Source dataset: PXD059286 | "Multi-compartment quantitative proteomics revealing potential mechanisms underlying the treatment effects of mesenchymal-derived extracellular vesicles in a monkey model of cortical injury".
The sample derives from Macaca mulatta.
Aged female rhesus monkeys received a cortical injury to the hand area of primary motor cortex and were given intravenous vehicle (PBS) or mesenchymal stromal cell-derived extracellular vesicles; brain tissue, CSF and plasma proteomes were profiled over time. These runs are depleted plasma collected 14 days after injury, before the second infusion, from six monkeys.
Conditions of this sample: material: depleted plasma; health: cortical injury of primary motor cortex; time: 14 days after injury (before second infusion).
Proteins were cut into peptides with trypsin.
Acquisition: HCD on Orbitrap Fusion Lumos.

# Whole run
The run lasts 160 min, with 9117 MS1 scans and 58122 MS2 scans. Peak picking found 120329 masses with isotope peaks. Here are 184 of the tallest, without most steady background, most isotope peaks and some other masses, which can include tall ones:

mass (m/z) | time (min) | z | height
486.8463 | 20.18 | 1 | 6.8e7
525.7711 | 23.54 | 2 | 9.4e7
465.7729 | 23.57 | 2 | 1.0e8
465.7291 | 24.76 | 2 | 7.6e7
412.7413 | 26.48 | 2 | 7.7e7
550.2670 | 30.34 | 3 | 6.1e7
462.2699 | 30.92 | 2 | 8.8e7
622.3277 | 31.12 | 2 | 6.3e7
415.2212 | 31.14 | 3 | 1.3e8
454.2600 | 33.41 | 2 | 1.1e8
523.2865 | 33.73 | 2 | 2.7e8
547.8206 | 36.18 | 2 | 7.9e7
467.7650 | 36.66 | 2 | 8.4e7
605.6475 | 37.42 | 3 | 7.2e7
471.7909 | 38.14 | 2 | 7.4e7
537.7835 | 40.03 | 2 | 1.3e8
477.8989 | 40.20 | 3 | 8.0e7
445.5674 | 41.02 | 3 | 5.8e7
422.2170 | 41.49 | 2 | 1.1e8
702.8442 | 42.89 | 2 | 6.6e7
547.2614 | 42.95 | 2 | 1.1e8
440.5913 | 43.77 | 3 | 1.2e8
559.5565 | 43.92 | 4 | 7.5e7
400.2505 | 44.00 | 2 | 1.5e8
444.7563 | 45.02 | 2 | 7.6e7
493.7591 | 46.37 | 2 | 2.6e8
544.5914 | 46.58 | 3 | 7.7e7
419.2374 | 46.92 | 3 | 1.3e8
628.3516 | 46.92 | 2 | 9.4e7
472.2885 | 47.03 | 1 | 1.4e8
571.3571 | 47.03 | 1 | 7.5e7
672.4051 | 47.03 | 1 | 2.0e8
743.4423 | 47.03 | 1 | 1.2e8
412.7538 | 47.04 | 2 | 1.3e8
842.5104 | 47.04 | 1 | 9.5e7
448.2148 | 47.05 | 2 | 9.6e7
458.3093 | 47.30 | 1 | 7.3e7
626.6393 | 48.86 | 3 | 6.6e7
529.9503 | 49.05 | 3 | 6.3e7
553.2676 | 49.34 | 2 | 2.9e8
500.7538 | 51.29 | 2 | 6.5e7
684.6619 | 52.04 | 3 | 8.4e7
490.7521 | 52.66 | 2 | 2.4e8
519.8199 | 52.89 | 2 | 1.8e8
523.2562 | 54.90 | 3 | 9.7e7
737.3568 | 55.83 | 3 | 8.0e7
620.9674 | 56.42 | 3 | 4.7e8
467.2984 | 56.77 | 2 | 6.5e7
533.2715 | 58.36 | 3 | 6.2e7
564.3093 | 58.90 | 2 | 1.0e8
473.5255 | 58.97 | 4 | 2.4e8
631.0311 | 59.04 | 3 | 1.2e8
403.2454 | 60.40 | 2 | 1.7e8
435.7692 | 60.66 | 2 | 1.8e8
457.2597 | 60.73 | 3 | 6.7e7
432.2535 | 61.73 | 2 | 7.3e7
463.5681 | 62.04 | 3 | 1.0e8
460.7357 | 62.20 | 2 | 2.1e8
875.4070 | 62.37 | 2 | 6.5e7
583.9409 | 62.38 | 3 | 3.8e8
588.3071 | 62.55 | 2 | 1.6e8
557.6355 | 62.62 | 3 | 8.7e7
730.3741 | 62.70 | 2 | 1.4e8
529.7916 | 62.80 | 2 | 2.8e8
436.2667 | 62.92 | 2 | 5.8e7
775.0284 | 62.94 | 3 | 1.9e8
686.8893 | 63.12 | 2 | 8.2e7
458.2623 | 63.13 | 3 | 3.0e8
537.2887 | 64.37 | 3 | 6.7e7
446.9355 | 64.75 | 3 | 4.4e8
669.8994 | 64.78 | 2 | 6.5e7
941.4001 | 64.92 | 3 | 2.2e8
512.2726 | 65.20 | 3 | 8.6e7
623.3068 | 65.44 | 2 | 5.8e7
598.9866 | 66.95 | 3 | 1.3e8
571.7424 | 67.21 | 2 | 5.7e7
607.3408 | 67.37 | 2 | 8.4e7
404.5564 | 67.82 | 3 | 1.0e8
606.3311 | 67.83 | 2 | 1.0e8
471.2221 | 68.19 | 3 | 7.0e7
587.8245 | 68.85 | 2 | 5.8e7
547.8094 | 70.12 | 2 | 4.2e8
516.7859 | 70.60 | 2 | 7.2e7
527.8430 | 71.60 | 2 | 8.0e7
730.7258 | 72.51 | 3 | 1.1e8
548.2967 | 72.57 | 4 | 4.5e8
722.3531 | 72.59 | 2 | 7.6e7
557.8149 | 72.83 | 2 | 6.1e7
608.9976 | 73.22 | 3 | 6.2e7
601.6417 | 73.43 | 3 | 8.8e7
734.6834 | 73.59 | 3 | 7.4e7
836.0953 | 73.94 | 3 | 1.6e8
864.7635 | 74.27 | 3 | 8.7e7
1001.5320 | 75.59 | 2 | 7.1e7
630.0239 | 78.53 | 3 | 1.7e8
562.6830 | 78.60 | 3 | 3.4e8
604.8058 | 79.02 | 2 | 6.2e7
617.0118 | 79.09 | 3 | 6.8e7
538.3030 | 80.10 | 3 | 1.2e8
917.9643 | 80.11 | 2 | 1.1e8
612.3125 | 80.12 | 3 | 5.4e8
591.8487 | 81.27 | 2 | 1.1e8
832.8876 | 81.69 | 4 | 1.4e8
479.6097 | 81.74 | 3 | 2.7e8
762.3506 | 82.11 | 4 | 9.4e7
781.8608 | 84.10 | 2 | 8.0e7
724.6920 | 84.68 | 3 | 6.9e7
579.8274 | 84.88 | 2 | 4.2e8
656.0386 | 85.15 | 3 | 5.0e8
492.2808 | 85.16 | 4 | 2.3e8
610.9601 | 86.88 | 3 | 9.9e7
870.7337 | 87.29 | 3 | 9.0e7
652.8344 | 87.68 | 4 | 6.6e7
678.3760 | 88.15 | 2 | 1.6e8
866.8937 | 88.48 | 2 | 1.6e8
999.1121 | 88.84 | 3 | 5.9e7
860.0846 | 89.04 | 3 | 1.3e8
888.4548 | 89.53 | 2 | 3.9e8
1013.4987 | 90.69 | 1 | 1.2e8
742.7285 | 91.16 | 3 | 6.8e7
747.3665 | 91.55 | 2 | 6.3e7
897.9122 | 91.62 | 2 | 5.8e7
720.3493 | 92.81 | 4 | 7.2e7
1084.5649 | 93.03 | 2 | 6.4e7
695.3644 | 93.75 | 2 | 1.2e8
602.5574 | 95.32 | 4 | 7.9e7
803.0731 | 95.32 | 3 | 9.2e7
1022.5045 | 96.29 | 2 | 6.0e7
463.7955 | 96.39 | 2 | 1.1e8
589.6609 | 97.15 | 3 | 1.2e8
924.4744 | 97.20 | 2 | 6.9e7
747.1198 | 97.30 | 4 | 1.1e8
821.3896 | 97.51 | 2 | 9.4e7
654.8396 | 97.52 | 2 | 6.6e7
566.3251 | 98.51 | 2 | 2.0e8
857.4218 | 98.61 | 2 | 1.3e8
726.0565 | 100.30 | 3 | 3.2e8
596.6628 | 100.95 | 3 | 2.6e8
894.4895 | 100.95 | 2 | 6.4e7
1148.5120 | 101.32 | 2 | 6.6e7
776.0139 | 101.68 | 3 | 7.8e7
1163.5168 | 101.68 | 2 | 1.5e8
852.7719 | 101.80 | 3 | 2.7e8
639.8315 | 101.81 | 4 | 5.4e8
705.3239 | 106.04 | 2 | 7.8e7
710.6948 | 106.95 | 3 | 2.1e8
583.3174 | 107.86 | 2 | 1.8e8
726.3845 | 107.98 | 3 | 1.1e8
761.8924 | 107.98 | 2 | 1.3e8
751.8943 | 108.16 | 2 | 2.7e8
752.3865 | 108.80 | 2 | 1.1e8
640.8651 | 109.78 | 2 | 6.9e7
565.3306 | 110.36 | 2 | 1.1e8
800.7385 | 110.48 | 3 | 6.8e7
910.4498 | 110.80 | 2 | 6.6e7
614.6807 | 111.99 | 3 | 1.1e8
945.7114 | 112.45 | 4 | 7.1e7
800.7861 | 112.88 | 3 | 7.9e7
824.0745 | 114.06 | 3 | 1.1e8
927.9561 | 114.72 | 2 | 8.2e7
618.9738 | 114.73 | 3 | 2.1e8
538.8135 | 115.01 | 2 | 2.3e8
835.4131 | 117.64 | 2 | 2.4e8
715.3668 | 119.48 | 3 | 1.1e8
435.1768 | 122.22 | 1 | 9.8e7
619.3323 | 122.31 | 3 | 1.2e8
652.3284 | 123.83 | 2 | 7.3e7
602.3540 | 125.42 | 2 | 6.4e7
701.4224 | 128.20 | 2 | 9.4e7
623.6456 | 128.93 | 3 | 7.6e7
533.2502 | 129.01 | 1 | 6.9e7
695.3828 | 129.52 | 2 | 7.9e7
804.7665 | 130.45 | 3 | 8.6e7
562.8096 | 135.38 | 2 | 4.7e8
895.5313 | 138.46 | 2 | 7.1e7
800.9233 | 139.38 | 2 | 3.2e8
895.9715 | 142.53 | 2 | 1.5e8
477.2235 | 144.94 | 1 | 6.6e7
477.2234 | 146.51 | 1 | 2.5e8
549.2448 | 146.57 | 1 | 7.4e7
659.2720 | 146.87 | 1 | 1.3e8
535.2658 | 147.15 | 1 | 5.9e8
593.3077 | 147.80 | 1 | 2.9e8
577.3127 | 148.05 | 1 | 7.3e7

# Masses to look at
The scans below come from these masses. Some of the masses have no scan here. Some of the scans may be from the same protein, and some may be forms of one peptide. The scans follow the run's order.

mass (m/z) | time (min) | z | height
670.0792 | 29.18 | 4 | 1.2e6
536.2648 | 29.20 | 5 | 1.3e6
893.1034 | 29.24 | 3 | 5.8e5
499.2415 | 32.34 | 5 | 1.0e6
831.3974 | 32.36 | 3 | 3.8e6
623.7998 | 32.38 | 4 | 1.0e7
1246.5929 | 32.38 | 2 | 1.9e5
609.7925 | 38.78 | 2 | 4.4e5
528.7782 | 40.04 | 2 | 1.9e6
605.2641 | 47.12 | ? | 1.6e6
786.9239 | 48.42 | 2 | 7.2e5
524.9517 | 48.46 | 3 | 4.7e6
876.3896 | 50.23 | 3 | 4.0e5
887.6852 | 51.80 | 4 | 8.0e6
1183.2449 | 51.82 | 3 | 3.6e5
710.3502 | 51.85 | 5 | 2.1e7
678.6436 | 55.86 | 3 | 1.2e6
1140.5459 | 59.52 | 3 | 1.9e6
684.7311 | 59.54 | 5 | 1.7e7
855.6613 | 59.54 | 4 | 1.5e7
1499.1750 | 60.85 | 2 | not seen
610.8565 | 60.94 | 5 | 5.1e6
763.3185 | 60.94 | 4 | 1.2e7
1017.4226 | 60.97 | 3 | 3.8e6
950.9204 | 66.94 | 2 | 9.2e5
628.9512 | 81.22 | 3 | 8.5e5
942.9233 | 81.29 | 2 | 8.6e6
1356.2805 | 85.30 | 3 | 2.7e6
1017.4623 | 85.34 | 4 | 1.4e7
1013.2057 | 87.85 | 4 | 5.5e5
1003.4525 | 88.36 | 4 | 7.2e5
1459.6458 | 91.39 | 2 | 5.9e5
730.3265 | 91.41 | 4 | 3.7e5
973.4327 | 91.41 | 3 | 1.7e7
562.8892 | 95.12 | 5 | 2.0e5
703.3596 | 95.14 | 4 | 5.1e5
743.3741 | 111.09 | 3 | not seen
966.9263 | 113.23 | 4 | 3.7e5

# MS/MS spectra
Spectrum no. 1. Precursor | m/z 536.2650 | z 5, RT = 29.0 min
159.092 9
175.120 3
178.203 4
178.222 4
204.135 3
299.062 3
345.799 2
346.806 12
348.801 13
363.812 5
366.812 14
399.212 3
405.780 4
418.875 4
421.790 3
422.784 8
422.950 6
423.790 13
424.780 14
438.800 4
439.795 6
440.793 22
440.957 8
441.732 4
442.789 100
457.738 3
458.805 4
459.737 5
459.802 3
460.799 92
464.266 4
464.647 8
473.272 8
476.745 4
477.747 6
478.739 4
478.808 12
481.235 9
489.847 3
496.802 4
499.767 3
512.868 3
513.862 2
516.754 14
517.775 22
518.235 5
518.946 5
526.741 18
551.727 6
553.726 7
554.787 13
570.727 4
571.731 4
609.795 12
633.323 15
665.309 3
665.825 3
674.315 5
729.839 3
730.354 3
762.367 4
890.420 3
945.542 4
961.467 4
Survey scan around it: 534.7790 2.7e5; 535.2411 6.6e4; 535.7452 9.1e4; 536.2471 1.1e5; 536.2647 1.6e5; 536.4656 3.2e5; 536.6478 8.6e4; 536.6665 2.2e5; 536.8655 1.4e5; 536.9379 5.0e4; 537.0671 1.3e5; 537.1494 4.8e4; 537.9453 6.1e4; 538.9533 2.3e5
What each peak is: 175.120 -> y1 +R | 399.212 -> y3 +SH | 633.323 -> y5 +PH | 762.367 -> y6 +E | 890.420 -> y7 +Q | 961.467 -> y8 +A | 481.235 -> y8^2 | 516.754 -> y9^2 +A | 609.795 -> y10^2 +W | 674.315 -> y11^2 +E | 945.542 -> b10 | 473.272 -> b10^2 | 665.309 -> y11-H2O^2 | 729.839 -> y12-NH3^2 | 464.266 -> b10-H2O^2 | 159.092 -> imm(W)
Leading candidate: GKKATTVTGTPC(+57.02)QEWAAQEPHSHR
P(correct): 90%
Protein: Plasminogen (PLG, P12545)

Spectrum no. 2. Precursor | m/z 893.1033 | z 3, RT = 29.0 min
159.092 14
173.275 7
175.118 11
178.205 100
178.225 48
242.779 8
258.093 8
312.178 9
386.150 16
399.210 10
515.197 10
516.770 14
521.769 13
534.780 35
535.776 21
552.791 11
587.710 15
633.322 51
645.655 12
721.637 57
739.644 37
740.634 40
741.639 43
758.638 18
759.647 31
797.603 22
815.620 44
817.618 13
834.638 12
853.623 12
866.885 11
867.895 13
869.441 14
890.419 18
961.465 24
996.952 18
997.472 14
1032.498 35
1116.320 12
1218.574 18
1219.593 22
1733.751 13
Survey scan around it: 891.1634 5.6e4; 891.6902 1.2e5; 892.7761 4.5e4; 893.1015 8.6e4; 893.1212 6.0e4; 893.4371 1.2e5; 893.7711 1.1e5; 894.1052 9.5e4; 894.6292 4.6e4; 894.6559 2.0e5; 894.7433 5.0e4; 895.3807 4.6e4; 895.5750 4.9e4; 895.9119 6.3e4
The same neutral mass as scan 1, at another charge and at about the same time. Shared peaks include scan 1's y1, y3, y5, y7 and y8.
What each peak is: 175.118 -> y1 +R | 312.178 -> y2 +H | 399.210 -> y3 +S | 633.322 -> y5 +PH | 890.419 -> y7 +QE | 961.465 -> y8 +A | 1032.498 -> y9 +A | 1218.574 -> y10 +W | 866.885 -> y14^2 | 386.150 -> int. PC(+57.02)Q | 159.092 -> imm(W)
Leading candidate: GKKATTVTGTPC(+57.02)QEWAAQEPHSHR
P(correct): 90%
Protein: Plasminogen (PLG, P12545)

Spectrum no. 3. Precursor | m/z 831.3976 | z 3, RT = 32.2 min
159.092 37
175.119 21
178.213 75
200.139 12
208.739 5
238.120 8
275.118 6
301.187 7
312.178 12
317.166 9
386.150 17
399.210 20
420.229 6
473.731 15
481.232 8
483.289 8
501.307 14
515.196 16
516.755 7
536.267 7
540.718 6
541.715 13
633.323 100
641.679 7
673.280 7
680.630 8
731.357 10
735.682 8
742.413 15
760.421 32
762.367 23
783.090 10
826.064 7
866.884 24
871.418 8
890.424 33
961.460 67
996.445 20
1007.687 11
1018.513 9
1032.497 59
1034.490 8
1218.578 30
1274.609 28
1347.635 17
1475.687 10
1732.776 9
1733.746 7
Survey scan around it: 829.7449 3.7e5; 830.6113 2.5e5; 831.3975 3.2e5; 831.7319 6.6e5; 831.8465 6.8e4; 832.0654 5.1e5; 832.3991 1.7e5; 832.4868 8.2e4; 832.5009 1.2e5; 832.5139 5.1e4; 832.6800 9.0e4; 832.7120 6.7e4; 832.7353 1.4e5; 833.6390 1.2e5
Against scan 2, the neutral mass is about 185.12 Da lighter. Shared peaks include scan 2's y2, y3, y5, y7, y8, y9, y10 and y14^2.
What each peak is: 175.119 -> y1 +R | 312.178 -> y2 +H | 399.210 -> y3 +S | 536.267 -> y4 +H | 633.323 -> y5 +P | 317.166 -> y5^2 | 762.367 -> y6 +E | 890.424 -> y7 +Q | 961.460 -> y8 +A | 481.232 -> y8^2 | 1032.497 -> y9 +A | 516.755 -> y9^2 | 1218.578 -> y10 +W | 1347.635 -> y11 +E | 1475.687 -> y12 +Q | 1732.776 -> y14 +PC(+57.02) | 866.884 -> y14^2 | 996.445 -> y17^2 +TGT | 200.139 -> b2 +KA | 301.187 -> b3 +T | 501.307 -> b5 +TV | 760.421 -> b8 +TGT | 1274.609 -> b12 | 483.289 -> b5-H2O | 742.413 -> b8-H2O | 386.150 -> int. PC(+57.02)Q | 515.196 -> int. PC(+57.02)QE | 159.092 -> imm(W)
Leading candidate: KATTVTGTPC(+57.02)QEWAAQEPHSHR
P(correct): 99%
Protein: Plasminogen (PLG, P12545)

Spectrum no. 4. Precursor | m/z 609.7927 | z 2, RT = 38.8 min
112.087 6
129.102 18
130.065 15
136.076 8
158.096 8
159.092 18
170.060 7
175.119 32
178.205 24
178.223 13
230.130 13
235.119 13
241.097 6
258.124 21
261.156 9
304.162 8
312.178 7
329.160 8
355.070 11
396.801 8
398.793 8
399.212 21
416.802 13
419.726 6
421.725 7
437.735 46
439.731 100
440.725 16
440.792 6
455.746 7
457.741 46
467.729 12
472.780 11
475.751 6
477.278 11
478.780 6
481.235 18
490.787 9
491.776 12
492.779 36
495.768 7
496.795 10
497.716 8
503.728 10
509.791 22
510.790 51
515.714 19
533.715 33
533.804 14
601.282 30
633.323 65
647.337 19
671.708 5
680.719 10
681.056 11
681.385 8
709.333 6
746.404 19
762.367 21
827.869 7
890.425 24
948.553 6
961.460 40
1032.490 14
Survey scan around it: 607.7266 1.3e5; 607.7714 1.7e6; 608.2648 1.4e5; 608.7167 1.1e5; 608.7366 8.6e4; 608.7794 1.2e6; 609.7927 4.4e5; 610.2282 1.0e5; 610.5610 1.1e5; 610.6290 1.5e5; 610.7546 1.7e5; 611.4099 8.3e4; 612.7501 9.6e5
Relative to scan 3, this peptide measures about 1273.60 Da lighter. Shared peaks include scan 3's y2, y3, y5, y6, y7, y8, y8^2 and y9.
What each peak is: 175.119 -> y1 +R | 312.178 -> y2 +H | 399.212 -> y3 +S | 633.323 -> y5 +PH | 762.367 -> y6 +E | 890.425 -> y7 +Q | 961.460 -> y8 +A | 481.235 -> y8^2 | 1032.490 -> y9 +A | 258.124 -> b2 +WA | 329.160 -> b3 +A | 230.130 -> a2 | 601.282 -> precursor-NH3^2 | 112.087 -> imm(R-NH3) | 159.092 -> imm(W)
Leading candidate: WAAQEPHSHR
P(correct): 99%
Protein: Plasminogen (PLG, P12545)

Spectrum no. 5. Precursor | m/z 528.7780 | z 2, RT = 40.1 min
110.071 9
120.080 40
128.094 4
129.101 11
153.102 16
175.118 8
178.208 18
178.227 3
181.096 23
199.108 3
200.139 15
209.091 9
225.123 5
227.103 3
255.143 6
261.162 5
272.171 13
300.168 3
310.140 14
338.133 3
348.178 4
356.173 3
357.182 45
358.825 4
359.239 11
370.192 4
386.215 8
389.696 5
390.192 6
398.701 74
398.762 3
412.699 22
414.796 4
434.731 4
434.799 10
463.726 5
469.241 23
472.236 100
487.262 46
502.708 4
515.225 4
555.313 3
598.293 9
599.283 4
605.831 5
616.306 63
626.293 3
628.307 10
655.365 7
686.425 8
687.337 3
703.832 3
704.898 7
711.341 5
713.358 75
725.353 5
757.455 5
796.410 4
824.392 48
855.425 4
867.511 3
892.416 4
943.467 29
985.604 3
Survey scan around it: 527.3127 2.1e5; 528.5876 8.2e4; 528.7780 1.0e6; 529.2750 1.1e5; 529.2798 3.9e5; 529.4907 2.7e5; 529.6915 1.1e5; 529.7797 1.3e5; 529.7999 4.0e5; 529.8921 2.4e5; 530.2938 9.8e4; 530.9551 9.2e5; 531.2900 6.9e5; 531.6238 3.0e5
What each peak is: 175.118 -> y1 +R | 272.171 -> y2 +P | 386.215 -> y3 +N | 487.262 -> y4 +T | 616.306 -> y5 +E | 713.358 -> y6 +P | 357.182 -> y6^2 | 398.701 -> y7^2 +T(-18.01) | 943.467 -> y8 +F | 472.236 -> y8^2 | 261.162 -> b2 +IF | 255.143 -> y2-NH3 | 598.293 -> y5-H2O | 599.283 -> y5-NH3 | 348.178 -> y6-H2O^2 | 389.696 -> y7-H2O^2 | 390.192 -> y7-NH3^2 | 463.726 -> y8-NH3^2 | 153.102 -> int. T(-18.01)P-CO | 181.096 -> int. T(-18.01)P | 199.108 -> int. PE-CO | 209.091 -> int. PE-H2O | 227.103 -> int. PE | 310.140 -> int. T(-18.01)PE | 120.080 -> imm(F)
Leading candidate: IFT(-18.01)PETNPR
P(correct): 90%
Protein: Plasminogen (PLG, P12545)

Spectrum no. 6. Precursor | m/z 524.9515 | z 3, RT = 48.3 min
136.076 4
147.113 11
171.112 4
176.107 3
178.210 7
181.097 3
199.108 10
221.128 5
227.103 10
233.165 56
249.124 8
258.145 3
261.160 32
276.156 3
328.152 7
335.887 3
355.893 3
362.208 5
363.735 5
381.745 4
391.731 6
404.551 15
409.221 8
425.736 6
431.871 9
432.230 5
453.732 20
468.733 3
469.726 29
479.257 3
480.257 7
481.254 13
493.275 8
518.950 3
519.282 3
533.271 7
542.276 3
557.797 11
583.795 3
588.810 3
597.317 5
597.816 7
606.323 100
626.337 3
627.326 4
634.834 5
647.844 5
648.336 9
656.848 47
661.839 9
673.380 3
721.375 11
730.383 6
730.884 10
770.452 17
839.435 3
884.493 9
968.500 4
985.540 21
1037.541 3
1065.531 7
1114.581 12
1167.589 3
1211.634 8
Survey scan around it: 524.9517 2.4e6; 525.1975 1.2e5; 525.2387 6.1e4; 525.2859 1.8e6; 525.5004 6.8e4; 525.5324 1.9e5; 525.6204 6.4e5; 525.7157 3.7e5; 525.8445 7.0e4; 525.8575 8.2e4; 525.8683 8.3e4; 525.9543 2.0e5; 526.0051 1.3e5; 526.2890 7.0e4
Compared with scan 5, the neutral mass is about 516.29 Da heavier. Shared peaks include that scan's b2. Moved by the same mass, divided by the ion's charge: that scan's y7^2 to 656.848 (y12^2 here), y8^2 to 730.383 (y13^2 here).
What each peak is: 147.113 -> y1 +K | 276.156 -> y2 +E | 770.452 -> y7 | 884.493 -> y8 +N | 985.540 -> y9 +T | 493.275 -> y9^2 | 1114.581 -> y10 +E | 557.797 -> y10^2 | 1211.634 -> y11 +P | 606.323 -> y11^2 | 404.551 -> y11^3 | 656.848 -> y12^2 +T | 730.383 -> y13^2 +F | 261.160 -> b2 +IF | 362.208 -> b3 +T | 258.145 -> y2-H2O | 597.317 -> y11-H2O^2 | 597.816 -> y11-NH3^2 | 647.844 -> y12-H2O^2 | 648.336 -> y12-NH3^2 | 721.375 -> y13-H2O^2 | 1167.589 -> b11-NH3 | 233.165 -> a2 | 518.950 -> precursor-H2O^3 | 171.112 -> int. GL | 181.097 -> int. TP-H2O | 199.108 -> int. TP | 221.128 -> int. FT-CO | 227.103 -> int. PE | 249.124 -> int. FT | 328.152 -> int. TPE | 519.282 -> precursor-H2O^3+i | 730.884 -> y13^2+i
Leading candidate: IFTPETNPRAGLEK
P(correct): 99%
Protein: Plasminogen (PLG, P12545)

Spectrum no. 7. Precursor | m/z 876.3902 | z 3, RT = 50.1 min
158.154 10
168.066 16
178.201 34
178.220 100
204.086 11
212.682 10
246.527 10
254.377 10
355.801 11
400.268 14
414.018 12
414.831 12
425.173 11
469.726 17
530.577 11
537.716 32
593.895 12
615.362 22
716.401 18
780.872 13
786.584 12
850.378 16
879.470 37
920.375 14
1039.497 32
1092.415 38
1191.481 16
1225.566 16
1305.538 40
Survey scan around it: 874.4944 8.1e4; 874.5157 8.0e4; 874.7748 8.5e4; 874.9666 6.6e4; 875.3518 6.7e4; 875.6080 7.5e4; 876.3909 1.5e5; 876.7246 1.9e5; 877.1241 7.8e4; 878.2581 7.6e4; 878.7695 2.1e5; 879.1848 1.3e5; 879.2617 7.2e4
What each peak is: 400.268 -> y3 +PRK | 615.362 -> y5 +TN | 716.401 -> y6 +T | 879.470 -> y7 +Y | 1039.497 -> y8 +C(+57.02) | 1225.566 -> y9 +W | 920.375 -> b7 | 1092.415 -> b9 +GD | 1191.481 -> b10 +V | 1305.538 -> b12 +GG | 537.716 -> b9-H2O^2
Leading candidate: NYC(+57.02)RNPDGDVGGPWC(+57.02)YTTNPRK
P(correct): 90%
Protein: Plasminogen (PLG, P12545)

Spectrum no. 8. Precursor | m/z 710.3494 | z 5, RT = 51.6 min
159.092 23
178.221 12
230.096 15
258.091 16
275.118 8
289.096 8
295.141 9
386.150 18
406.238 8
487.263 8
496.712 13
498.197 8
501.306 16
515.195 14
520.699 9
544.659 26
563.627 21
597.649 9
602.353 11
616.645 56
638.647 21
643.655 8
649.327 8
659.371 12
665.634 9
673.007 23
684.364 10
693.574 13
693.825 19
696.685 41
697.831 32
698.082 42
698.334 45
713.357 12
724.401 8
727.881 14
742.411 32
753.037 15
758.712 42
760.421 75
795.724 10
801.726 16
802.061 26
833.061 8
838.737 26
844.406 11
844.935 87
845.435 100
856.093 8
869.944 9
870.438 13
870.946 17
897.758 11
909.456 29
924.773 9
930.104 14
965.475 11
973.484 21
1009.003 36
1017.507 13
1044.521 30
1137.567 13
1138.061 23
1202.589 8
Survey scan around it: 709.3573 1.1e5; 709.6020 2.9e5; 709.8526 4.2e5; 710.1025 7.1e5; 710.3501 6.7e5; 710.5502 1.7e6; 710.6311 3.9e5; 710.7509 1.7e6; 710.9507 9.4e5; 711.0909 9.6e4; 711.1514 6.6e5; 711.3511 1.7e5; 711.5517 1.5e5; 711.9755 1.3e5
Against scan 3, this peptide measures about 1055.54 Da heavier. Shared peaks include scan 3's b5 and b8. Moved by the same mass, divided by the ion's charge: scan 3's y5^2 to 844.935 (y14^2 here), y8^2 to 1009.003 (y17^2 here), y9^2 to 1044.521 (y18^2 here).
What each peak is: 487.263 -> y4 | 713.357 -> y6 +PE | 684.364 -> y11^2 | 727.881 -> y12^2 +S | 844.935 -> y14^2 +PH | 563.627 -> y14^3 | 909.456 -> y15^2 +E | 973.484 -> y16^2 +Q | 649.327 -> y16^3 | 1009.003 -> y17^2 +A | 673.007 -> y17^3 | 1044.521 -> y18^2 +A | 696.685 -> y18^3 | 1137.567 -> y19^2 +W | 758.712 -> y19^3 | 801.726 -> y20^3 +E | 844.406 -> y21^3 +Q | 897.758 -> y22^3 +C(+57.02) | 930.104 -> y23^3 +P | 501.306 -> b5 | 602.353 -> b6 +T | 659.371 -> b7 +G | 760.421 -> b8 +T | 1017.507 -> b10 +PC(+57.02) | 742.411 -> b8-H2O | 230.096 -> int. PC(+57.02)-CO | 258.091 -> int. PC(+57.02) | 289.096 -> int. C(+57.02)Q | 386.150 -> int. PC(+57.02)Q | 515.195 -> int. PC(+57.02)QE | 159.092 -> imm(W) | 802.061 -> y20^3+i | 845.435 -> y14^2+i | 1138.061 -> y19^2+i
Leading candidate: KATTVTGTPC(+57.02)QEWAAQEPHSHRIFTPETNPR
P(correct): 99%
Protein: Plasminogen (PLG, P12545)

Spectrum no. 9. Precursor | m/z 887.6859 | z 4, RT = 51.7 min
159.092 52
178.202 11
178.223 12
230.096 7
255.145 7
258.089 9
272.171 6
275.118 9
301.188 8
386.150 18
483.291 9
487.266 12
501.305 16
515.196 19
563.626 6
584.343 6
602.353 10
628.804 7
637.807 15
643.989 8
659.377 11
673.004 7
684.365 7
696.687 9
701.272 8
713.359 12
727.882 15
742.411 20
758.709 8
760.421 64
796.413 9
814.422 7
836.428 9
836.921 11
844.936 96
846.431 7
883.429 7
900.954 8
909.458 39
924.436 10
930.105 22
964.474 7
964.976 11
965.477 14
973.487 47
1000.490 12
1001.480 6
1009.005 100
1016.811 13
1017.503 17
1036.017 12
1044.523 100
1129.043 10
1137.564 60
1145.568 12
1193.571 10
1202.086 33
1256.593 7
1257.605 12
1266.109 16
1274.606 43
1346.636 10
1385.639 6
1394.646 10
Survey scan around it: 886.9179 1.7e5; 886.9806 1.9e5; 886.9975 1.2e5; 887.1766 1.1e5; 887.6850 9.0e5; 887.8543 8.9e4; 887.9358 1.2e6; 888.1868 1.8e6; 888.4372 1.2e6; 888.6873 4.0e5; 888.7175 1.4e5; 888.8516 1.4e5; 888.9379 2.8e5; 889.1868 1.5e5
Same neutral mass as scan 8, at another charge and at about the same time. Shared peaks include that scan's y16^2, y17^2, y17^3, y18^2, y18^3, y19^2, y19^3 and y23^3.
What each peak is: 272.171 -> y2 +PR | 487.266 -> y4 +TN | 713.359 -> y6 +PE | 684.365 -> y11^2 | 727.882 -> y12^2 +S | 796.413 -> y13^2 +H | 844.936 -> y14^2 +P | 563.626 -> y14^3 | 909.458 -> y15^2 +E | 973.487 -> y16^2 +Q | 1009.005 -> y17^2 +A | 673.004 -> y17^3 | 1044.523 -> y18^2 +A | 696.687 -> y18^3 | 1137.564 -> y19^2 +W | 758.709 -> y19^3 | 1202.086 -> y20^2 +E | 1266.109 -> y21^2 +Q | 1394.646 -> y23^2 +PC(+57.02) | 930.105 -> y23^3 | 301.188 -> b3 +KAT | 501.305 -> b5 +TV | 602.353 -> b6 +T | 659.377 -> b7 +G | 760.421 -> b8 +T | 1017.503 -> b10 +PC(+57.02) | 1145.568 -> b11 +Q | 1274.606 -> b12 +E | 637.807 -> b12^2 | 255.145 -> y2-NH3 | 836.428 -> y14-NH3^2 | 964.474 -> y16-H2O^2 | 964.976 -> y16-NH3^2 | 1036.017 -> y18-NH3^2 | 1129.043 -> y19-NH3^2 | 1193.571 -> y20-NH3^2 | 1257.605 -> y21-NH3^2 | 483.291 -> b5-H2O | 584.343 -> b6-H2O | 742.411 -> b8-H2O | 1256.593 -> b12-H2O | 628.804 -> b12-H2O^2 | 883.429 -> precursor-NH3^4 | 230.096 -> int. PC(+57.02)-CO | 258.089 -> int. PC(+57.02) | 386.150 -> int. PC(+57.02)Q | 515.196 -> int. PC(+57.02)QE | 701.272 -> int. PC(+57.02)QEW | 159.092 -> imm(W) | 965.477 -> y16-NH3^2+i
Leading candidate: KATTVTGTPC(+57.02)QEWAAQEPHSHRIFTPETNPR
P(correct): 99%
Protein: Plasminogen (PLG, P12545)

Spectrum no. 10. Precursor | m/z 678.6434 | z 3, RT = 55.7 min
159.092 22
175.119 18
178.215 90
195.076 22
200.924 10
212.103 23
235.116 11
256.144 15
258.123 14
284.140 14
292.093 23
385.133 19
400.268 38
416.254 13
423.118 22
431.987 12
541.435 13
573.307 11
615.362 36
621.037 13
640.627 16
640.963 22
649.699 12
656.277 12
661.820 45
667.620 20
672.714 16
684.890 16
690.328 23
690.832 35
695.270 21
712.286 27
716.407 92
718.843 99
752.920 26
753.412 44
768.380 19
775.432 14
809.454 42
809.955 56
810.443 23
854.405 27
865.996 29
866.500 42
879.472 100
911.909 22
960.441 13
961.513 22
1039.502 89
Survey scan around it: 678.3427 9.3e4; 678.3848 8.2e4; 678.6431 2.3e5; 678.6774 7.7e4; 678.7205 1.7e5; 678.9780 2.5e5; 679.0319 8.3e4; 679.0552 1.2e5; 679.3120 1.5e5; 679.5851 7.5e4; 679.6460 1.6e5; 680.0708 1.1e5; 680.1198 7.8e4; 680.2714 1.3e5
Against scan 7, the neutral mass is about 593.24 Da lighter. Shared peaks include that scan's y3, y5, y6, y7 and y8. Moved by the same mass: that scan's b12 to 712.286 (b8 here).
What each peak is: 400.268 -> y3 +PRK | 615.362 -> y5 +TN | 716.407 -> y6 +T | 879.472 -> y7 +Y | 1039.502 -> y8 +C(+57.02) | 661.820 -> y10^2 +PW | 690.328 -> y11^2 +G | 718.843 -> y12^2 +G | 768.380 -> y13^2 +V | 854.405 -> y15^2 +GD | 911.909 -> y16^2 +D | 960.441 -> y17^2 +P | 640.627 -> y17^3 | 212.103 -> b2 +NP | 712.286 -> b8 | 195.076 -> b2-NH3 | 695.270 -> b8-NH3 | 256.144 -> int. PW-CO | 284.140 -> int. PW | 385.133 -> int. PDGD | 159.092 -> imm(W) | 640.963 -> y17^3+i | 690.832 -> y11^2+i
Leading candidate: NPDGDVGGPWC(+57.02)YTTNPRK
P(correct): 99%
Protein: Plasminogen (PLG, P12545)

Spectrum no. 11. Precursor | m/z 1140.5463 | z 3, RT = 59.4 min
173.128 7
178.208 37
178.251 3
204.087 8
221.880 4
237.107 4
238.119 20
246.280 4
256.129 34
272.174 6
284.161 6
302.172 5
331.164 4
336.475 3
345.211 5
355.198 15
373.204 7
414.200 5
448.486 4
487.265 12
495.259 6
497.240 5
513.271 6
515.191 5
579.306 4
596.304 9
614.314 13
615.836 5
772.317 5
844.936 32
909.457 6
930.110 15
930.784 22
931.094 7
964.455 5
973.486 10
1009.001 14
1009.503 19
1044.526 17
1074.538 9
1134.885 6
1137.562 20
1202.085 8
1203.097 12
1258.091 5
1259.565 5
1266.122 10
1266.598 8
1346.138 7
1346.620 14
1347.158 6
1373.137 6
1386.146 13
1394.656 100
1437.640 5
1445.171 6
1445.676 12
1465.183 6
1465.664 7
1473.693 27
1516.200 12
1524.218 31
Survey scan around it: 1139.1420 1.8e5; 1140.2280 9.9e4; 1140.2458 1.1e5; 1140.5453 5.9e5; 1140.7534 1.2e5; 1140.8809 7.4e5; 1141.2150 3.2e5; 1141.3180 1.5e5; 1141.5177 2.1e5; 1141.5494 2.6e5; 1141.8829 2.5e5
Relative to scan 8, this peptide measures about 128.09 Da lighter. Recurring here: that scan's y4, y14^2, y15^2, y16^2, y17^2, y18^2 and y19^2. Moved by the same mass: scan 8's b5 to 373.204 (b4 here).
What each peak is: 272.174 -> y2 +PR | 487.265 -> y4 +TN | 615.836 -> y10^2 | 844.936 -> y14^2 | 909.457 -> y15^2 +E | 973.486 -> y16^2 +Q | 1009.001 -> y17^2 +A | 1044.526 -> y18^2 +A | 1137.562 -> y19^2 +W | 1202.085 -> y20^2 +E | 1266.122 -> y21^2 +Q | 1346.138 -> y22^2 +C(+57.02) | 1394.656 -> y23^2 +P | 1445.171 -> y24^2 +T | 1473.693 -> y25^2 +G | 1524.218 -> y26^2 +T | 373.204 -> b4 | 1386.146 -> y23-NH3^2 | 1465.183 -> y25-NH3^2 | 256.129 -> b3-H2O | 355.198 -> b4-H2O | 513.271 -> b6-H2O | 614.314 -> b7-H2O | 345.211 -> a4 | 1134.885 -> precursor-NH3^3 | 284.161 -> int. TTV-H2O | 302.172 -> int. TTV | 515.191 -> int. PC(+57.02)QE | 1009.503 -> y17^2+i | 1445.676 -> y24^2+i
Leading candidate: ATTVTGTPC(+57.02)QEWAAQEPHSHRIFTPETNPR
P(correct): 99%
Protein: Plasminogen (PLG, P12545)

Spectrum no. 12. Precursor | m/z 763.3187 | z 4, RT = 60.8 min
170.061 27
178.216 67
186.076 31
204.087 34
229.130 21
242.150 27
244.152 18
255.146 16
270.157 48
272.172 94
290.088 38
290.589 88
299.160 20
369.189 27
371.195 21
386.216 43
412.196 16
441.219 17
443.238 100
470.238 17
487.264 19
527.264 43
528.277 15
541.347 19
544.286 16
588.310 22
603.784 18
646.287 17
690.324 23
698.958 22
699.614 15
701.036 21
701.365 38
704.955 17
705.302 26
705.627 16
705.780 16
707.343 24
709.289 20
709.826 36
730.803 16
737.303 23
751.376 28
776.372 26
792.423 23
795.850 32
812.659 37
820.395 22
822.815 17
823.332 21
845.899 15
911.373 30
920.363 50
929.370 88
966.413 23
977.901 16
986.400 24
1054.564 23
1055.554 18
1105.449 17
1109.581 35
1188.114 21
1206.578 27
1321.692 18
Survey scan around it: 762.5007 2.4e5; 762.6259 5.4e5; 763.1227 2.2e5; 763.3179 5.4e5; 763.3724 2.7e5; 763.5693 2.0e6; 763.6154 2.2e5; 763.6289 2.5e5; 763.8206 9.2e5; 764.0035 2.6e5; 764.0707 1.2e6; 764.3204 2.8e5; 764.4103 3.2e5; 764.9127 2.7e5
What each peak is: 272.172 -> y2 +PR | 386.216 -> y3 +N | 487.264 -> y4 +T | 588.310 -> y5 +T | 751.376 -> y6 +Y | 705.627 -> y18^3 | 242.150 -> b3 +AGL | 371.195 -> b4 +E | 1206.578 -> b10 | 603.784 -> b10^2 | 709.826 -> b12^2 +PD | 255.146 -> y2-NH3 | 369.189 -> y3-NH3 | 470.238 -> y4-NH3 | 646.287 -> y11-NH3^2 | 920.363 -> b17-NH3^2
Leading candidate: AGLEKNYC(+57.02)RNPDGDVGGPWC(+57.02)YTTNPR plus an iron(III) ion in place of three protons (+52.911 Da), site not determined
P(correct): 40%
Protein: Plasminogen (PLG, P12545), if the peptide is right

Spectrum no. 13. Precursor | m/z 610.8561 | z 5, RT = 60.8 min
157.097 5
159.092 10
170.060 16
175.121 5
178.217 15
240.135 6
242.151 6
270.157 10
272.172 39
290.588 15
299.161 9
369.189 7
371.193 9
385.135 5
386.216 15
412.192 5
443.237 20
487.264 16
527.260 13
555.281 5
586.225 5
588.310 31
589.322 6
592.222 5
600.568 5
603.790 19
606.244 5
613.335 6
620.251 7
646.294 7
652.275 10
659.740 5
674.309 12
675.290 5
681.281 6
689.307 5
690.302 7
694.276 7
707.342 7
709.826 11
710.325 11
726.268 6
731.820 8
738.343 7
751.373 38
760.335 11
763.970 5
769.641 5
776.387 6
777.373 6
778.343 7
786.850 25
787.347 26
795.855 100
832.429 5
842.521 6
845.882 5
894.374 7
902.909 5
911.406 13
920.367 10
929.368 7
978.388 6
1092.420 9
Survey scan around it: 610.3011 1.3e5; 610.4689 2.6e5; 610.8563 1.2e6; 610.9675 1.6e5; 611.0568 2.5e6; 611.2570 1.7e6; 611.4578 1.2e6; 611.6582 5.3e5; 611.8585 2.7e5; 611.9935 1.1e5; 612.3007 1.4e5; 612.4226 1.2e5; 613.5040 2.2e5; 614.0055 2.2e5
What each peak is: 175.121 -> y1 +R | 272.172 -> y2 +P | 386.216 -> y3 +N | 487.264 -> y4 +T | 588.310 -> y5 +T | 751.373 -> y6 +Y | 911.406 -> y7 +C(+57.02) | 242.151 -> b3 +AGL | 371.193 -> b4 +E | 613.335 -> b6 +KN | 776.387 -> b7 +Y | 603.790 -> b10^2 +C(+57.02)RN | 709.826 -> b12^2 +PD | 738.343 -> b13^2 +G | 600.568 -> b16^3 +D(+52.91)VG | 369.189 -> y3-NH3 | 894.374 -> y7-NH3 | 920.367 -> b17-NH3^2 | 159.092 -> imm(W) | 710.325 -> b12^2+i
Leading candidate: AGLEKNYC(+57.02)RNPDGDVGGPWC(+57.02)YTTNPR with an iron(III) ion in place of three protons (+52.911 Da); the site is not settled
P(correct): 90%
Protein: Plasminogen (PLG, P12545)

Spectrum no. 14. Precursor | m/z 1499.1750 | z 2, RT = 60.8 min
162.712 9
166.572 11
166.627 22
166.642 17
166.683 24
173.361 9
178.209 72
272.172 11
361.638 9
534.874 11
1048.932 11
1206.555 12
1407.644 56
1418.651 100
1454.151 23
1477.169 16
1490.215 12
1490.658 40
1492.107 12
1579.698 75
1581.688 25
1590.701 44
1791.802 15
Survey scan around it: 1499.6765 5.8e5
What each peak is: 272.172 -> y2 +PR | 1407.644 -> y12 | 1579.698 -> y14 +GD | 1418.651 -> b12 | 1590.701 -> b14 +GD | 1490.658 -> precursor-NH3^2
Leading candidate: AGLEKNYC(+57.02)RNPDGDVGGPWC(+57.02)YTTNPR
P(correct): 60%
Protein: Plasminogen (PLG, P12545), if the peptide is right

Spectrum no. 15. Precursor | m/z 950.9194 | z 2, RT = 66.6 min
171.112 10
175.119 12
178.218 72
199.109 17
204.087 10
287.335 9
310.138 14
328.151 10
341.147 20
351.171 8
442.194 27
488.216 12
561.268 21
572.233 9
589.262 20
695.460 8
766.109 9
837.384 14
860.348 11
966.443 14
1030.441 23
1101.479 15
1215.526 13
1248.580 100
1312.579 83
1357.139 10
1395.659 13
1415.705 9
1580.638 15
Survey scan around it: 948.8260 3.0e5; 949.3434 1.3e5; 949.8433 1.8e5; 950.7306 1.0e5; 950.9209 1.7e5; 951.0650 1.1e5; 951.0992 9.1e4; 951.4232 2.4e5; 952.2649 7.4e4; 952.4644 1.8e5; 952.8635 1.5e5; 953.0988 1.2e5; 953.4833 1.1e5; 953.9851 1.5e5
What each peak is: 175.119 -> y1 +R | 860.348 -> y6 | 1030.441 -> y8 +GL | 1101.479 -> y9 +A | 1215.526 -> y10 +N | 1312.579 -> y11 +P | 199.109 -> b2 +TP | 328.151 -> b3 +E | 442.194 -> b4 +N | 589.262 -> b5 +F | 966.443 -> y8-CH4SO | 1248.580 -> y11-CH4SO | 1395.659 -> y12-CH4SO | 310.138 -> b3-H2O | 572.233 -> b5-NH3 | 171.112 -> a2 | 561.268 -> a5 | 341.147 -> int. PEN | 488.216 -> int. PENF
Leading candidate: TPENFPNAGLTM(+15.99)NYC(+57.02)R
P(correct): 99%
Protein: Plasminogen (PLG, P12545)

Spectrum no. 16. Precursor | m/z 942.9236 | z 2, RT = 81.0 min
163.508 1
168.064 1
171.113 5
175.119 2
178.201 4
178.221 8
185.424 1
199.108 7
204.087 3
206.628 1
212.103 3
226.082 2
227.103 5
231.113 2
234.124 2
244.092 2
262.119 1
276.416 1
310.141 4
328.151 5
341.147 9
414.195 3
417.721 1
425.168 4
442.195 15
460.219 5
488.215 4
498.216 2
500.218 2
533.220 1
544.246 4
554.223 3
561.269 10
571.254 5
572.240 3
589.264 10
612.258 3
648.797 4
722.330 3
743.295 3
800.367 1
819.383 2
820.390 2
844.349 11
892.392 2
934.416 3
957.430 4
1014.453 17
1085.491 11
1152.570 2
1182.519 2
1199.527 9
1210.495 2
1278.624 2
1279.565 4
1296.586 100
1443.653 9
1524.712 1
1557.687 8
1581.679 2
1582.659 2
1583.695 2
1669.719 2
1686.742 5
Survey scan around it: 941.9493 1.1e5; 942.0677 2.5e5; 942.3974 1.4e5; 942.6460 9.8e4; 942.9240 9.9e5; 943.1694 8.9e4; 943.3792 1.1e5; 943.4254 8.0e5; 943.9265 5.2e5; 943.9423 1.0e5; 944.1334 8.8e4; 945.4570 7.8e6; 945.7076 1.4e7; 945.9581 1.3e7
Compared with scan 15, this peptide measures about 15.99 Da lighter. Shared peaks include scan 15's b2, b3, b4, b5 and y1. Shifted by that mass: scan 15's y6 to 844.349, y8 to 1014.453, y9 to 1085.491, y10 to 1199.527, y11 to 1296.586.
What each peak is: 175.119 -> y1 +R | 498.216 -> y3 +YC(+57.02) | 612.258 -> y4 +N | 743.295 -> y5 +M | 844.349 -> y6 +T | 957.430 -> y7 +L | 1014.453 -> y8 +G | 1085.491 -> y9 +A | 1199.527 -> y10 +N | 1296.586 -> y11 +P | 648.797 -> y11^2 | 1443.653 -> y12 +F | 722.330 -> y12^2 | 1557.687 -> y13 +N | 1686.742 -> y14 +E | 892.392 -> y15^2 +P | 199.108 -> b2 +TP | 328.151 -> b3 +E | 442.195 -> b4 +N | 589.264 -> b5 +F | 800.367 -> b7 +PN | 1279.565 -> y11-NH3 | 1669.719 -> y14-NH3 | 310.141 -> b3-H2O | 425.168 -> b4-NH3 | 571.254 -> b5-H2O | 572.240 -> b5-NH3 | 171.113 -> a2 | 561.269 -> a5 | 934.416 -> precursor-NH3^2 | 212.103 -> int. PN | 226.082 -> int. EN-H2O | 227.103 -> int. PE | 234.124 -> int. NF-CO | 244.092 -> int. EN | 262.119 -> int. NF | 341.147 -> int. PEN | 488.215 -> int. PENF
Leading candidate: TPENFPNAGLTMNYC(+57.02)R
P(correct): 99%
Protein: Plasminogen (PLG, P12545)

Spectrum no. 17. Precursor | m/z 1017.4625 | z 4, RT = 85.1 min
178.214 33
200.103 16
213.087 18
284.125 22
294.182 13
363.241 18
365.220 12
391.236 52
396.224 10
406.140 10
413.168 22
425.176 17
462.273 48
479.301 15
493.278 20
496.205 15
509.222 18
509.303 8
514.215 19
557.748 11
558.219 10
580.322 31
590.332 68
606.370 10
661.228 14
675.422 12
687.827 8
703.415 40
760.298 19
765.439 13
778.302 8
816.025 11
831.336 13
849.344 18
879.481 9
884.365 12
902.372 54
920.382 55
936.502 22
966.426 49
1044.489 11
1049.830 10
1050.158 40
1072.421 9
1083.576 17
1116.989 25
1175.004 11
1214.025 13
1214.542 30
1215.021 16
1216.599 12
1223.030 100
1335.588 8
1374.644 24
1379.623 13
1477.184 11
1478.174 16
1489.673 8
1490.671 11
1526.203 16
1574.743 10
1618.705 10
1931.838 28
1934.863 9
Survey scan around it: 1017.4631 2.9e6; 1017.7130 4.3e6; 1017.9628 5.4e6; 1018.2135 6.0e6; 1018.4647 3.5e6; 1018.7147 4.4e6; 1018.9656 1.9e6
What each peak is: 580.322 -> y5 | 765.439 -> y7 +GK | 879.481 -> y8 +N | 936.502 -> y9 +G | 1083.576 -> y10 +F | 1374.644 -> y12 +C(+57.02)M | 687.827 -> y12^2 | 1489.673 -> y13 +D | 1618.705 -> y14 +E | 1931.838 -> y17 +PSE | 966.426 -> y17^2 | 1116.989 -> y20^2 +AET | 1223.030 -> y22^2 +PD | 1477.184 -> y27^2 | 1049.830 -> y29^3 +PP | 406.140 -> b4 | 778.302 -> b8 | 849.344 -> b9 +A | 920.382 -> b10 +A | 1214.025 -> y22-H2O^2 | 661.228 -> b7-H2O | 760.298 -> b8-H2O | 831.336 -> b9-H2O | 902.372 -> b10-H2O | 200.103 -> int. AQ | 213.087 -> int. PD | 284.125 -> int. PDA | 294.182 -> int. PPV | 365.220 -> int. PPVA | 391.236 -> int. PPPV | 396.224 -> int. PVAQ | 413.168 -> int. PDAE | 462.273 -> int. PPPVA | 493.278 -> int. PPVAQ | 514.215 -> int. PDAET | 590.332 -> int. PPPVAQ | 1490.671 -> y13+i
Leading candidate: C(+57.02)SGTEGSVAAPPPVAQLPDAETPSEEDC(+57.02)MFGNGKGYRGK
P(correct): 90%
Protein: Plasminogen (PLG, P12545)

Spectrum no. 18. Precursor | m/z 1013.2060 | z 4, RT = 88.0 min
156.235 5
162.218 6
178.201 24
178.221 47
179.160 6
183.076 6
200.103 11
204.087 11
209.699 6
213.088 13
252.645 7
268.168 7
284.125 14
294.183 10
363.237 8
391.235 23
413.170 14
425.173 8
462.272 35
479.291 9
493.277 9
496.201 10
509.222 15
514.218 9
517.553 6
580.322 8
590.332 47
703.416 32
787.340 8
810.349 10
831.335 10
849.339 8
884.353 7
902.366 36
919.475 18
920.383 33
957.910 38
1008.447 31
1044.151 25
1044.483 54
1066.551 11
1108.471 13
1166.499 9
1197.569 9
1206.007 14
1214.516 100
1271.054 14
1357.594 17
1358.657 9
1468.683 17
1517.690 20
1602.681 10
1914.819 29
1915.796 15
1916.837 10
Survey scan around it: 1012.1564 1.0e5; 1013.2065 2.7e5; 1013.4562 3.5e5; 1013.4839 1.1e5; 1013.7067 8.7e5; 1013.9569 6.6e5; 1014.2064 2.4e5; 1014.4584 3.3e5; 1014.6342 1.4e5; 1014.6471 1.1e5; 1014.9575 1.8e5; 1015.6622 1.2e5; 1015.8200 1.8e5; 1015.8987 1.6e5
What each peak is: 580.322 -> y5 | 919.475 -> y9 | 1066.551 -> y10 +F | 1197.569 -> y11 +M | 1357.594 -> y12 +C(+57.02) | 1914.819 -> y17 | 957.910 -> y17^2 | 1008.447 -> y18^2 +T | 1108.471 -> y20^2 +AE | 1214.516 -> y22^2 +PD | 1271.054 -> y23^2 +L | 1468.683 -> y27^2 | 1044.151 -> y29^3 +PP | 849.339 -> b9 | 920.383 -> b10 +A | 1206.007 -> y22-NH3^2 | 831.335 -> b9-H2O | 902.366 -> b10-H2O | 200.103 -> int. AQ | 213.088 -> int. PD | 268.168 -> int. PVA | 284.125 -> int. PDA | 294.183 -> int. PPV | 391.235 -> int. PPPV | 413.170 -> int. PDAE | 462.272 -> int. PPPVA | 493.277 -> int. PPVAQ | 514.218 -> int. PDAET | 590.332 -> int. PPPVAQ | 1044.483 -> y29^3+i
Leading candidate: C(+57.02)SGTEGSVAAPPPVAQLPDAETPSEEDC(+57.02)MFGN(-17.03)GKGYRGK
P(correct): 35%
Protein: Plasminogen (PLG, P12545), if the peptide is right

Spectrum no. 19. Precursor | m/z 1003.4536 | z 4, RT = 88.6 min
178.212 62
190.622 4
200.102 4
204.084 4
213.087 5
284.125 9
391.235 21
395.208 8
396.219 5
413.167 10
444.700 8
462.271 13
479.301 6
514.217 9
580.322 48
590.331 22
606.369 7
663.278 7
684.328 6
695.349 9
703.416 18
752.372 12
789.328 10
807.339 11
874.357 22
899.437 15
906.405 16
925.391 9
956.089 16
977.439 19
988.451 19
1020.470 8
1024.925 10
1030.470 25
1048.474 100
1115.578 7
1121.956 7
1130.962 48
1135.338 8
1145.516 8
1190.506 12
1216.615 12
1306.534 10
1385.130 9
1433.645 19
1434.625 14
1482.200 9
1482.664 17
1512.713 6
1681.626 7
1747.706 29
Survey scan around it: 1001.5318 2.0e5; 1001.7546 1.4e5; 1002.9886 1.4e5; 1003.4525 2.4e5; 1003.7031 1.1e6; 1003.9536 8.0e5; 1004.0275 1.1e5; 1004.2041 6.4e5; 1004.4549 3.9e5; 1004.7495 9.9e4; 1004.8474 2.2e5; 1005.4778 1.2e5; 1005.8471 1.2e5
What each peak is: 395.208 -> y3 +GYR | 580.322 -> y5 +GK | 695.349 -> y6 +N(+0.98) | 752.372 -> y7 +G | 899.437 -> y8 +F | 1030.470 -> y9 +M | 1190.506 -> y10 +C(+57.02) | 1747.706 -> y15 | 874.357 -> y15^2 | 1024.925 -> y18^2 +AET | 1130.962 -> y20^2 +PD | 1385.130 -> y25^2 | 1433.645 -> y26^2 +P | 956.089 -> y26^3 | 988.451 -> y27^3 +P | 663.278 -> b6 | 807.339 -> b8 +GS | 906.405 -> b9 +V | 977.439 -> b10 +A | 1048.474 -> b11 +A | 1145.516 -> b12 +P | 1121.956 -> y20-H2O^2 | 789.328 -> b8-H2O | 444.700 -> b9-H2O^2 | 1482.664 -> b29-NH3^2 | 200.102 -> int. AQ | 213.087 -> int. PD | 284.125 -> int. PDA | 391.235 -> int. PPPV | 413.167 -> int. PDAE | 462.271 -> int. PPPVA | 514.217 -> int. PDAET | 590.331 -> int. PPPVAQ
Leading candidate: KC(+57.02)SGTEGSVAAPPPVAQLPDAETPSEEDC(+57.02)MFGN(+0.98)GKGYR
P(correct): 90%
Protein: Plasminogen (PLG, P12545)

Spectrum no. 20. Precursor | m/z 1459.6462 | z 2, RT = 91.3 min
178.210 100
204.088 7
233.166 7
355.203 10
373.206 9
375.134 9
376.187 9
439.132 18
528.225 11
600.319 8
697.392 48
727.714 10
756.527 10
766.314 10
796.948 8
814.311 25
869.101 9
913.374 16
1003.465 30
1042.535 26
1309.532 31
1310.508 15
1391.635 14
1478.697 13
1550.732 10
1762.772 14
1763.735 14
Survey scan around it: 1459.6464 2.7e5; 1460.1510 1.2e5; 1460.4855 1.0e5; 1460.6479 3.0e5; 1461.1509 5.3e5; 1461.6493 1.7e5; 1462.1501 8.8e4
What each peak is: 373.206 -> y3 +EPK | 697.392 -> y6 +PQV | 1042.535 -> y9 +C(+57.02)GK | 1391.635 -> y12 +SFD | 1478.697 -> y13 +S | 1003.465 -> y18^2 | 376.187 -> b3 +LFD | 814.311 -> b6 +YC(+57.02)D | 913.374 -> b7 +V | 355.203 -> y3-H2O | 1762.772 -> y16-H2O | 233.166 -> a2 | 375.134 -> int. C(+57.02)DV | 439.132 -> int. DYC(+57.02) | 528.225 -> int. PQC(+57.02)AA
Leading candidate: LFDYC(+57.02)DVPQC(+57.02)AASSFDC(+57.02)GKPQVEPK
P(correct): 90%
Protein: Plasminogen (PLG, P12545)

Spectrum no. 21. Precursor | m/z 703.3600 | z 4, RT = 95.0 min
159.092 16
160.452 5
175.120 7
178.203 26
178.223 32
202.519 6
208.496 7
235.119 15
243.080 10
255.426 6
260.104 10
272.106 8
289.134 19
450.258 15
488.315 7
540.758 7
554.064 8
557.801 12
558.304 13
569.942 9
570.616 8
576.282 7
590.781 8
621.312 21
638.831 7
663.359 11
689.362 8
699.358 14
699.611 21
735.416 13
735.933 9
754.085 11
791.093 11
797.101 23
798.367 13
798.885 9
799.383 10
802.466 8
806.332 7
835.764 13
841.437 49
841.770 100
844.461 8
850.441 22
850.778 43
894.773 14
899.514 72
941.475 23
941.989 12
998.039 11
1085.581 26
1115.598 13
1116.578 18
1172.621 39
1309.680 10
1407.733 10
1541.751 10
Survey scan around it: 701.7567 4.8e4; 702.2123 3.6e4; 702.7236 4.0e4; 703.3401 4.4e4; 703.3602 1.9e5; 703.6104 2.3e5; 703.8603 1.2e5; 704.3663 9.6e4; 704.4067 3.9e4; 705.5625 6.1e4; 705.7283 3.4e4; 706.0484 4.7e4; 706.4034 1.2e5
What each peak is: 175.120 -> y1 +R | 488.315 -> y4 +ISL | 802.466 -> y6 +WQ | 899.514 -> y7 +P | 450.258 -> y7^2 | 1085.581 -> y8 +W | 1172.621 -> y9 +S | 1309.680 -> y10 +H | 841.437 -> y22^3 | 894.773 -> y23^3 +C(+57.02) | 289.134 -> b2 +KC(+57.02) | 621.312 -> b12^2 | 941.475 -> y15-H2O^2 | 272.106 -> b2-NH3 | 159.092 -> imm(W) | 841.770 -> y22^3+i
Leading candidate: KC(+57.02)PGRVVGGC(+57.02)VAYPHSWPWQISLR
P(correct): 90%
Protein: Plasminogen (PLG, P12545)

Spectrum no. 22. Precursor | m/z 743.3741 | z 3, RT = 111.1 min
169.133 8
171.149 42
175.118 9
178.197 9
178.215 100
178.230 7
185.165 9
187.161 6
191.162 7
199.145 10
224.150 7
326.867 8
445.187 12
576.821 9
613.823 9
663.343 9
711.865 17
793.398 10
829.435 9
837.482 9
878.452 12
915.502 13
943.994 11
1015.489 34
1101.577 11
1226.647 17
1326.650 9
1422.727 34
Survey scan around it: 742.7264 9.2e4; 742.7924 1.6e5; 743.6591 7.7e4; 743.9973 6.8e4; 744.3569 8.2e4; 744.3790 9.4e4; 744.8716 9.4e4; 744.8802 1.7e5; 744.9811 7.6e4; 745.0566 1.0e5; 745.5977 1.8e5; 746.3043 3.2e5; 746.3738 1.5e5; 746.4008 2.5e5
What each peak is: 175.118 -> y1 +R | 915.502 -> y7 | 1101.577 -> y8 +W | 663.343 -> y10^2 +HS | 1422.727 -> y11 +P | 711.865 -> y11^2 | 793.398 -> y12^2 +Y | 878.452 -> y14^2 +VA | 1015.489 -> y17^2 +GGC(+57.02) | 199.145 -> b2 +VV | 171.149 -> a2
Leading candidate: VVGGC(+57.02)VAYPHSWPW(+15.99)QISLR
P(correct): 35%
Lower-ranked matches: VVGGC(+57.02)VAYPHSWP(+15.99)WQISLR (prob. 5%)
The fragments leave the site open.
Protein: Plasminogen (PLG, P12545), if the peptide is right

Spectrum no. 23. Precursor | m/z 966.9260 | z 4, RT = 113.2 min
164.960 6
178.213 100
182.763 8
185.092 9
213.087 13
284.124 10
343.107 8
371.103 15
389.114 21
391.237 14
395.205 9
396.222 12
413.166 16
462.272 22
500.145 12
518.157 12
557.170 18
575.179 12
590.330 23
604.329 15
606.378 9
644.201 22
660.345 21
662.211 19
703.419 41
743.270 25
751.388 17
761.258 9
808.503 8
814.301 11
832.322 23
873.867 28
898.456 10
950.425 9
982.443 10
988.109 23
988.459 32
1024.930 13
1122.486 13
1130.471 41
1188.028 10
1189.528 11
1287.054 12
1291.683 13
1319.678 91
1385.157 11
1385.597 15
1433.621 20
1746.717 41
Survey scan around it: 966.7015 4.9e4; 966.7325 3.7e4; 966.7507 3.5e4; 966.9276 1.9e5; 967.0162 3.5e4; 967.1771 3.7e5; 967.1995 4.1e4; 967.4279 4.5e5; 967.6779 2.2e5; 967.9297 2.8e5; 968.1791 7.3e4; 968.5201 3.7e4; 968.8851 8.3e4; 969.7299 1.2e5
What each peak is: 395.205 -> y3 +GYR | 751.388 -> y7 | 898.456 -> y8 +F | 1189.528 -> y10 +C(+57.02)M | 1746.717 -> y15 | 873.867 -> y15^2 | 1130.471 -> y20^2 | 389.114 -> b4 | 518.157 -> b5 +E | 575.179 -> b6 +G | 662.211 -> b7 +S | 832.322 -> b9 +VA | 371.103 -> b4-H2O | 500.145 -> b5-H2O | 557.170 -> b6-H2O | 644.201 -> b7-H2O | 743.270 -> b8-H2O | 814.301 -> b9-H2O | 185.092 -> int. PS | 213.087 -> int. PD | 284.124 -> int. PDA | 391.237 -> int. PPPV | 413.166 -> int. PDAE | 462.272 -> int. PPPVA | 590.330 -> int. PPPVAQ
Leading candidate: C(+39.99)SGTEGSVAAPPPVAQLPDAETPSEEDC(+57.02)MFGNGKGYR
P(correct): 35%
Protein: Plasminogen (PLG, P12545), if the peptide is right

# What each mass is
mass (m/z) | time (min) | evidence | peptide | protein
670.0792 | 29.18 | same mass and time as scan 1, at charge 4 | GKKATTVTGTPC(+57.02)QEWAAQEPHSHR | PLG
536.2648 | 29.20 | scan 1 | GKKATTVTGTPC(+57.02)QEWAAQEPHSHR | PLG
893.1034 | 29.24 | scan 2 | GKKATTVTGTPC(+57.02)QEWAAQEPHSHR | PLG
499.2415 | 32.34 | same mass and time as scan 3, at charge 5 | KATTVTGTPC(+57.02)QEWAAQEPHSHR | PLG
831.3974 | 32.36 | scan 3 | KATTVTGTPC(+57.02)QEWAAQEPHSHR | PLG
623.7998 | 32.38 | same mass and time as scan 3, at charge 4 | KATTVTGTPC(+57.02)QEWAAQEPHSHR | PLG
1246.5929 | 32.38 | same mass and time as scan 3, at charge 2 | KATTVTGTPC(+57.02)QEWAAQEPHSHR | PLG
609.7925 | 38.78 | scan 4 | WAAQEPHSHR | PLG
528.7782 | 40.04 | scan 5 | IFT(-18.01)PETNPR | PLG
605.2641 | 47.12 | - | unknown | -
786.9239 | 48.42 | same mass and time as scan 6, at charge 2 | IFTPETNPRAGLEK | PLG
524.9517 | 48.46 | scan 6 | IFTPETNPRAGLEK | PLG
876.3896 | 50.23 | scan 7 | NYC(+57.02)RNPDGDVGGPWC(+57.02)YTTNPRK | PLG
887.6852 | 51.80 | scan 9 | KATTVTGTPC(+57.02)QEWAAQEPHSHRIFTPETNPR | PLG
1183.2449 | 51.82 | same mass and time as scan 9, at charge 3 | KATTVTGTPC(+57.02)QEWAAQEPHSHRIFTPETNPR | PLG
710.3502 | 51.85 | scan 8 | KATTVTGTPC(+57.02)QEWAAQEPHSHRIFTPETNPR | PLG
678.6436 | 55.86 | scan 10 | NPDGDVGGPWC(+57.02)YTTNPRK | PLG
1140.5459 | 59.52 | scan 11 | ATTVTGTPC(+57.02)QEWAAQEPHSHRIFTPETNPR | PLG
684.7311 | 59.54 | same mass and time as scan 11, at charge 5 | ATTVTGTPC(+57.02)QEWAAQEPHSHRIFTPETNPR | PLG
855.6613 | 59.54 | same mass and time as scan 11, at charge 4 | ATTVTGTPC(+57.02)QEWAAQEPHSHRIFTPETNPR | PLG
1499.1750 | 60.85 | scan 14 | AGLEKNYC(+57.02)RNPDGDVGGPWC(+57.02)YTTNPR (uncertain) | PLG, if the peptide is right
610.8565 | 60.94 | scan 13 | AGLEKNYC(+57.02)RNPDGDVGGPWC(+57.02)YTTNPR, carrying an iron(III) ion in place of three protons (+52.911 Da) at an undetermined site | PLG
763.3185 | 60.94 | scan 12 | AGLEKNYC(+57.02)RNPDGDVGGPWC(+57.02)YTTNPR with an iron(III) ion in place of three protons (+52.911 Da); the site is not settled (only a guess) | PLG, if the peptide is right
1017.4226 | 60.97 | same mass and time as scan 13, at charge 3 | AGLEKNYC(+57.02)RNPDGDVGGPWC(+57.02)YTTNPR with an iron(III) ion in place of three protons (+52.911 Da); the site is not settled | PLG
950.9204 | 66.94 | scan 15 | TPENFPNAGLTM(+15.99)NYC(+57.02)R | PLG
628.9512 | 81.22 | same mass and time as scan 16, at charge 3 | TPENFPNAGLTMNYC(+57.02)R | PLG
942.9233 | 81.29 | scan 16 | TPENFPNAGLTMNYC(+57.02)R | PLG
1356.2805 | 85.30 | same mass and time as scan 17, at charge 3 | C(+57.02)SGTEGSVAAPPPVAQLPDAETPSEEDC(+57.02)MFGNGKGYRGK | PLG
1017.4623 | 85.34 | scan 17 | C(+57.02)SGTEGSVAAPPPVAQLPDAETPSEEDC(+57.02)MFGNGKGYRGK | PLG
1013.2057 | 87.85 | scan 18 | C(+57.02)SGTEGSVAAPPPVAQLPDAETPSEEDC(+57.02)MFGN(-17.03)GKGYRGK (only a guess) | PLG, if the peptide is right
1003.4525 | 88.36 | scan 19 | KC(+57.02)SGTEGSVAAPPPVAQLPDAETPSEEDC(+57.02)MFGN(+0.98)GKGYR | PLG
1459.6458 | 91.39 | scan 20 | LFDYC(+57.02)DVPQC(+57.02)AASSFDC(+57.02)GKPQVEPK | PLG
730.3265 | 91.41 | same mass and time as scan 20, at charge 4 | LFDYC(+57.02)DVPQC(+57.02)AASSFDC(+57.02)GKPQVEPK | PLG
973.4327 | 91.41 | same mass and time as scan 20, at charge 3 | LFDYC(+57.02)DVPQC(+57.02)AASSFDC(+57.02)GKPQVEPK | PLG
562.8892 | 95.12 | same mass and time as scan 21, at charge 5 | KC(+57.02)PGRVVGGC(+57.02)VAYPHSWPWQISLR | PLG
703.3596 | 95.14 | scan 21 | KC(+57.02)PGRVVGGC(+57.02)VAYPHSWPWQISLR | PLG
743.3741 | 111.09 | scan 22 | VVGGC(+57.02)VAYPHSWPW(+15.99)QISLR (only a guess) | PLG, if the peptide is right
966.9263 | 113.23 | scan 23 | C(+39.99)SGTEGSVAAPPPVAQLPDAETPSEEDC(+57.02)MFGNGKGYR (only a guess) | PLG, if the peptide is right

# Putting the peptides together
- Scans 1, 2, 3, 4, 5, 6, 7, 8, 9, 10, 11, 13, 15, 16, 17, 19, 20 and 21: 15 peptides of Plasminogen (PLG, P12545). These scans cover residues 412-427 and 453-599 of its 810 residues. Scans 12, 14, 18, 22 and 23 may belong here too.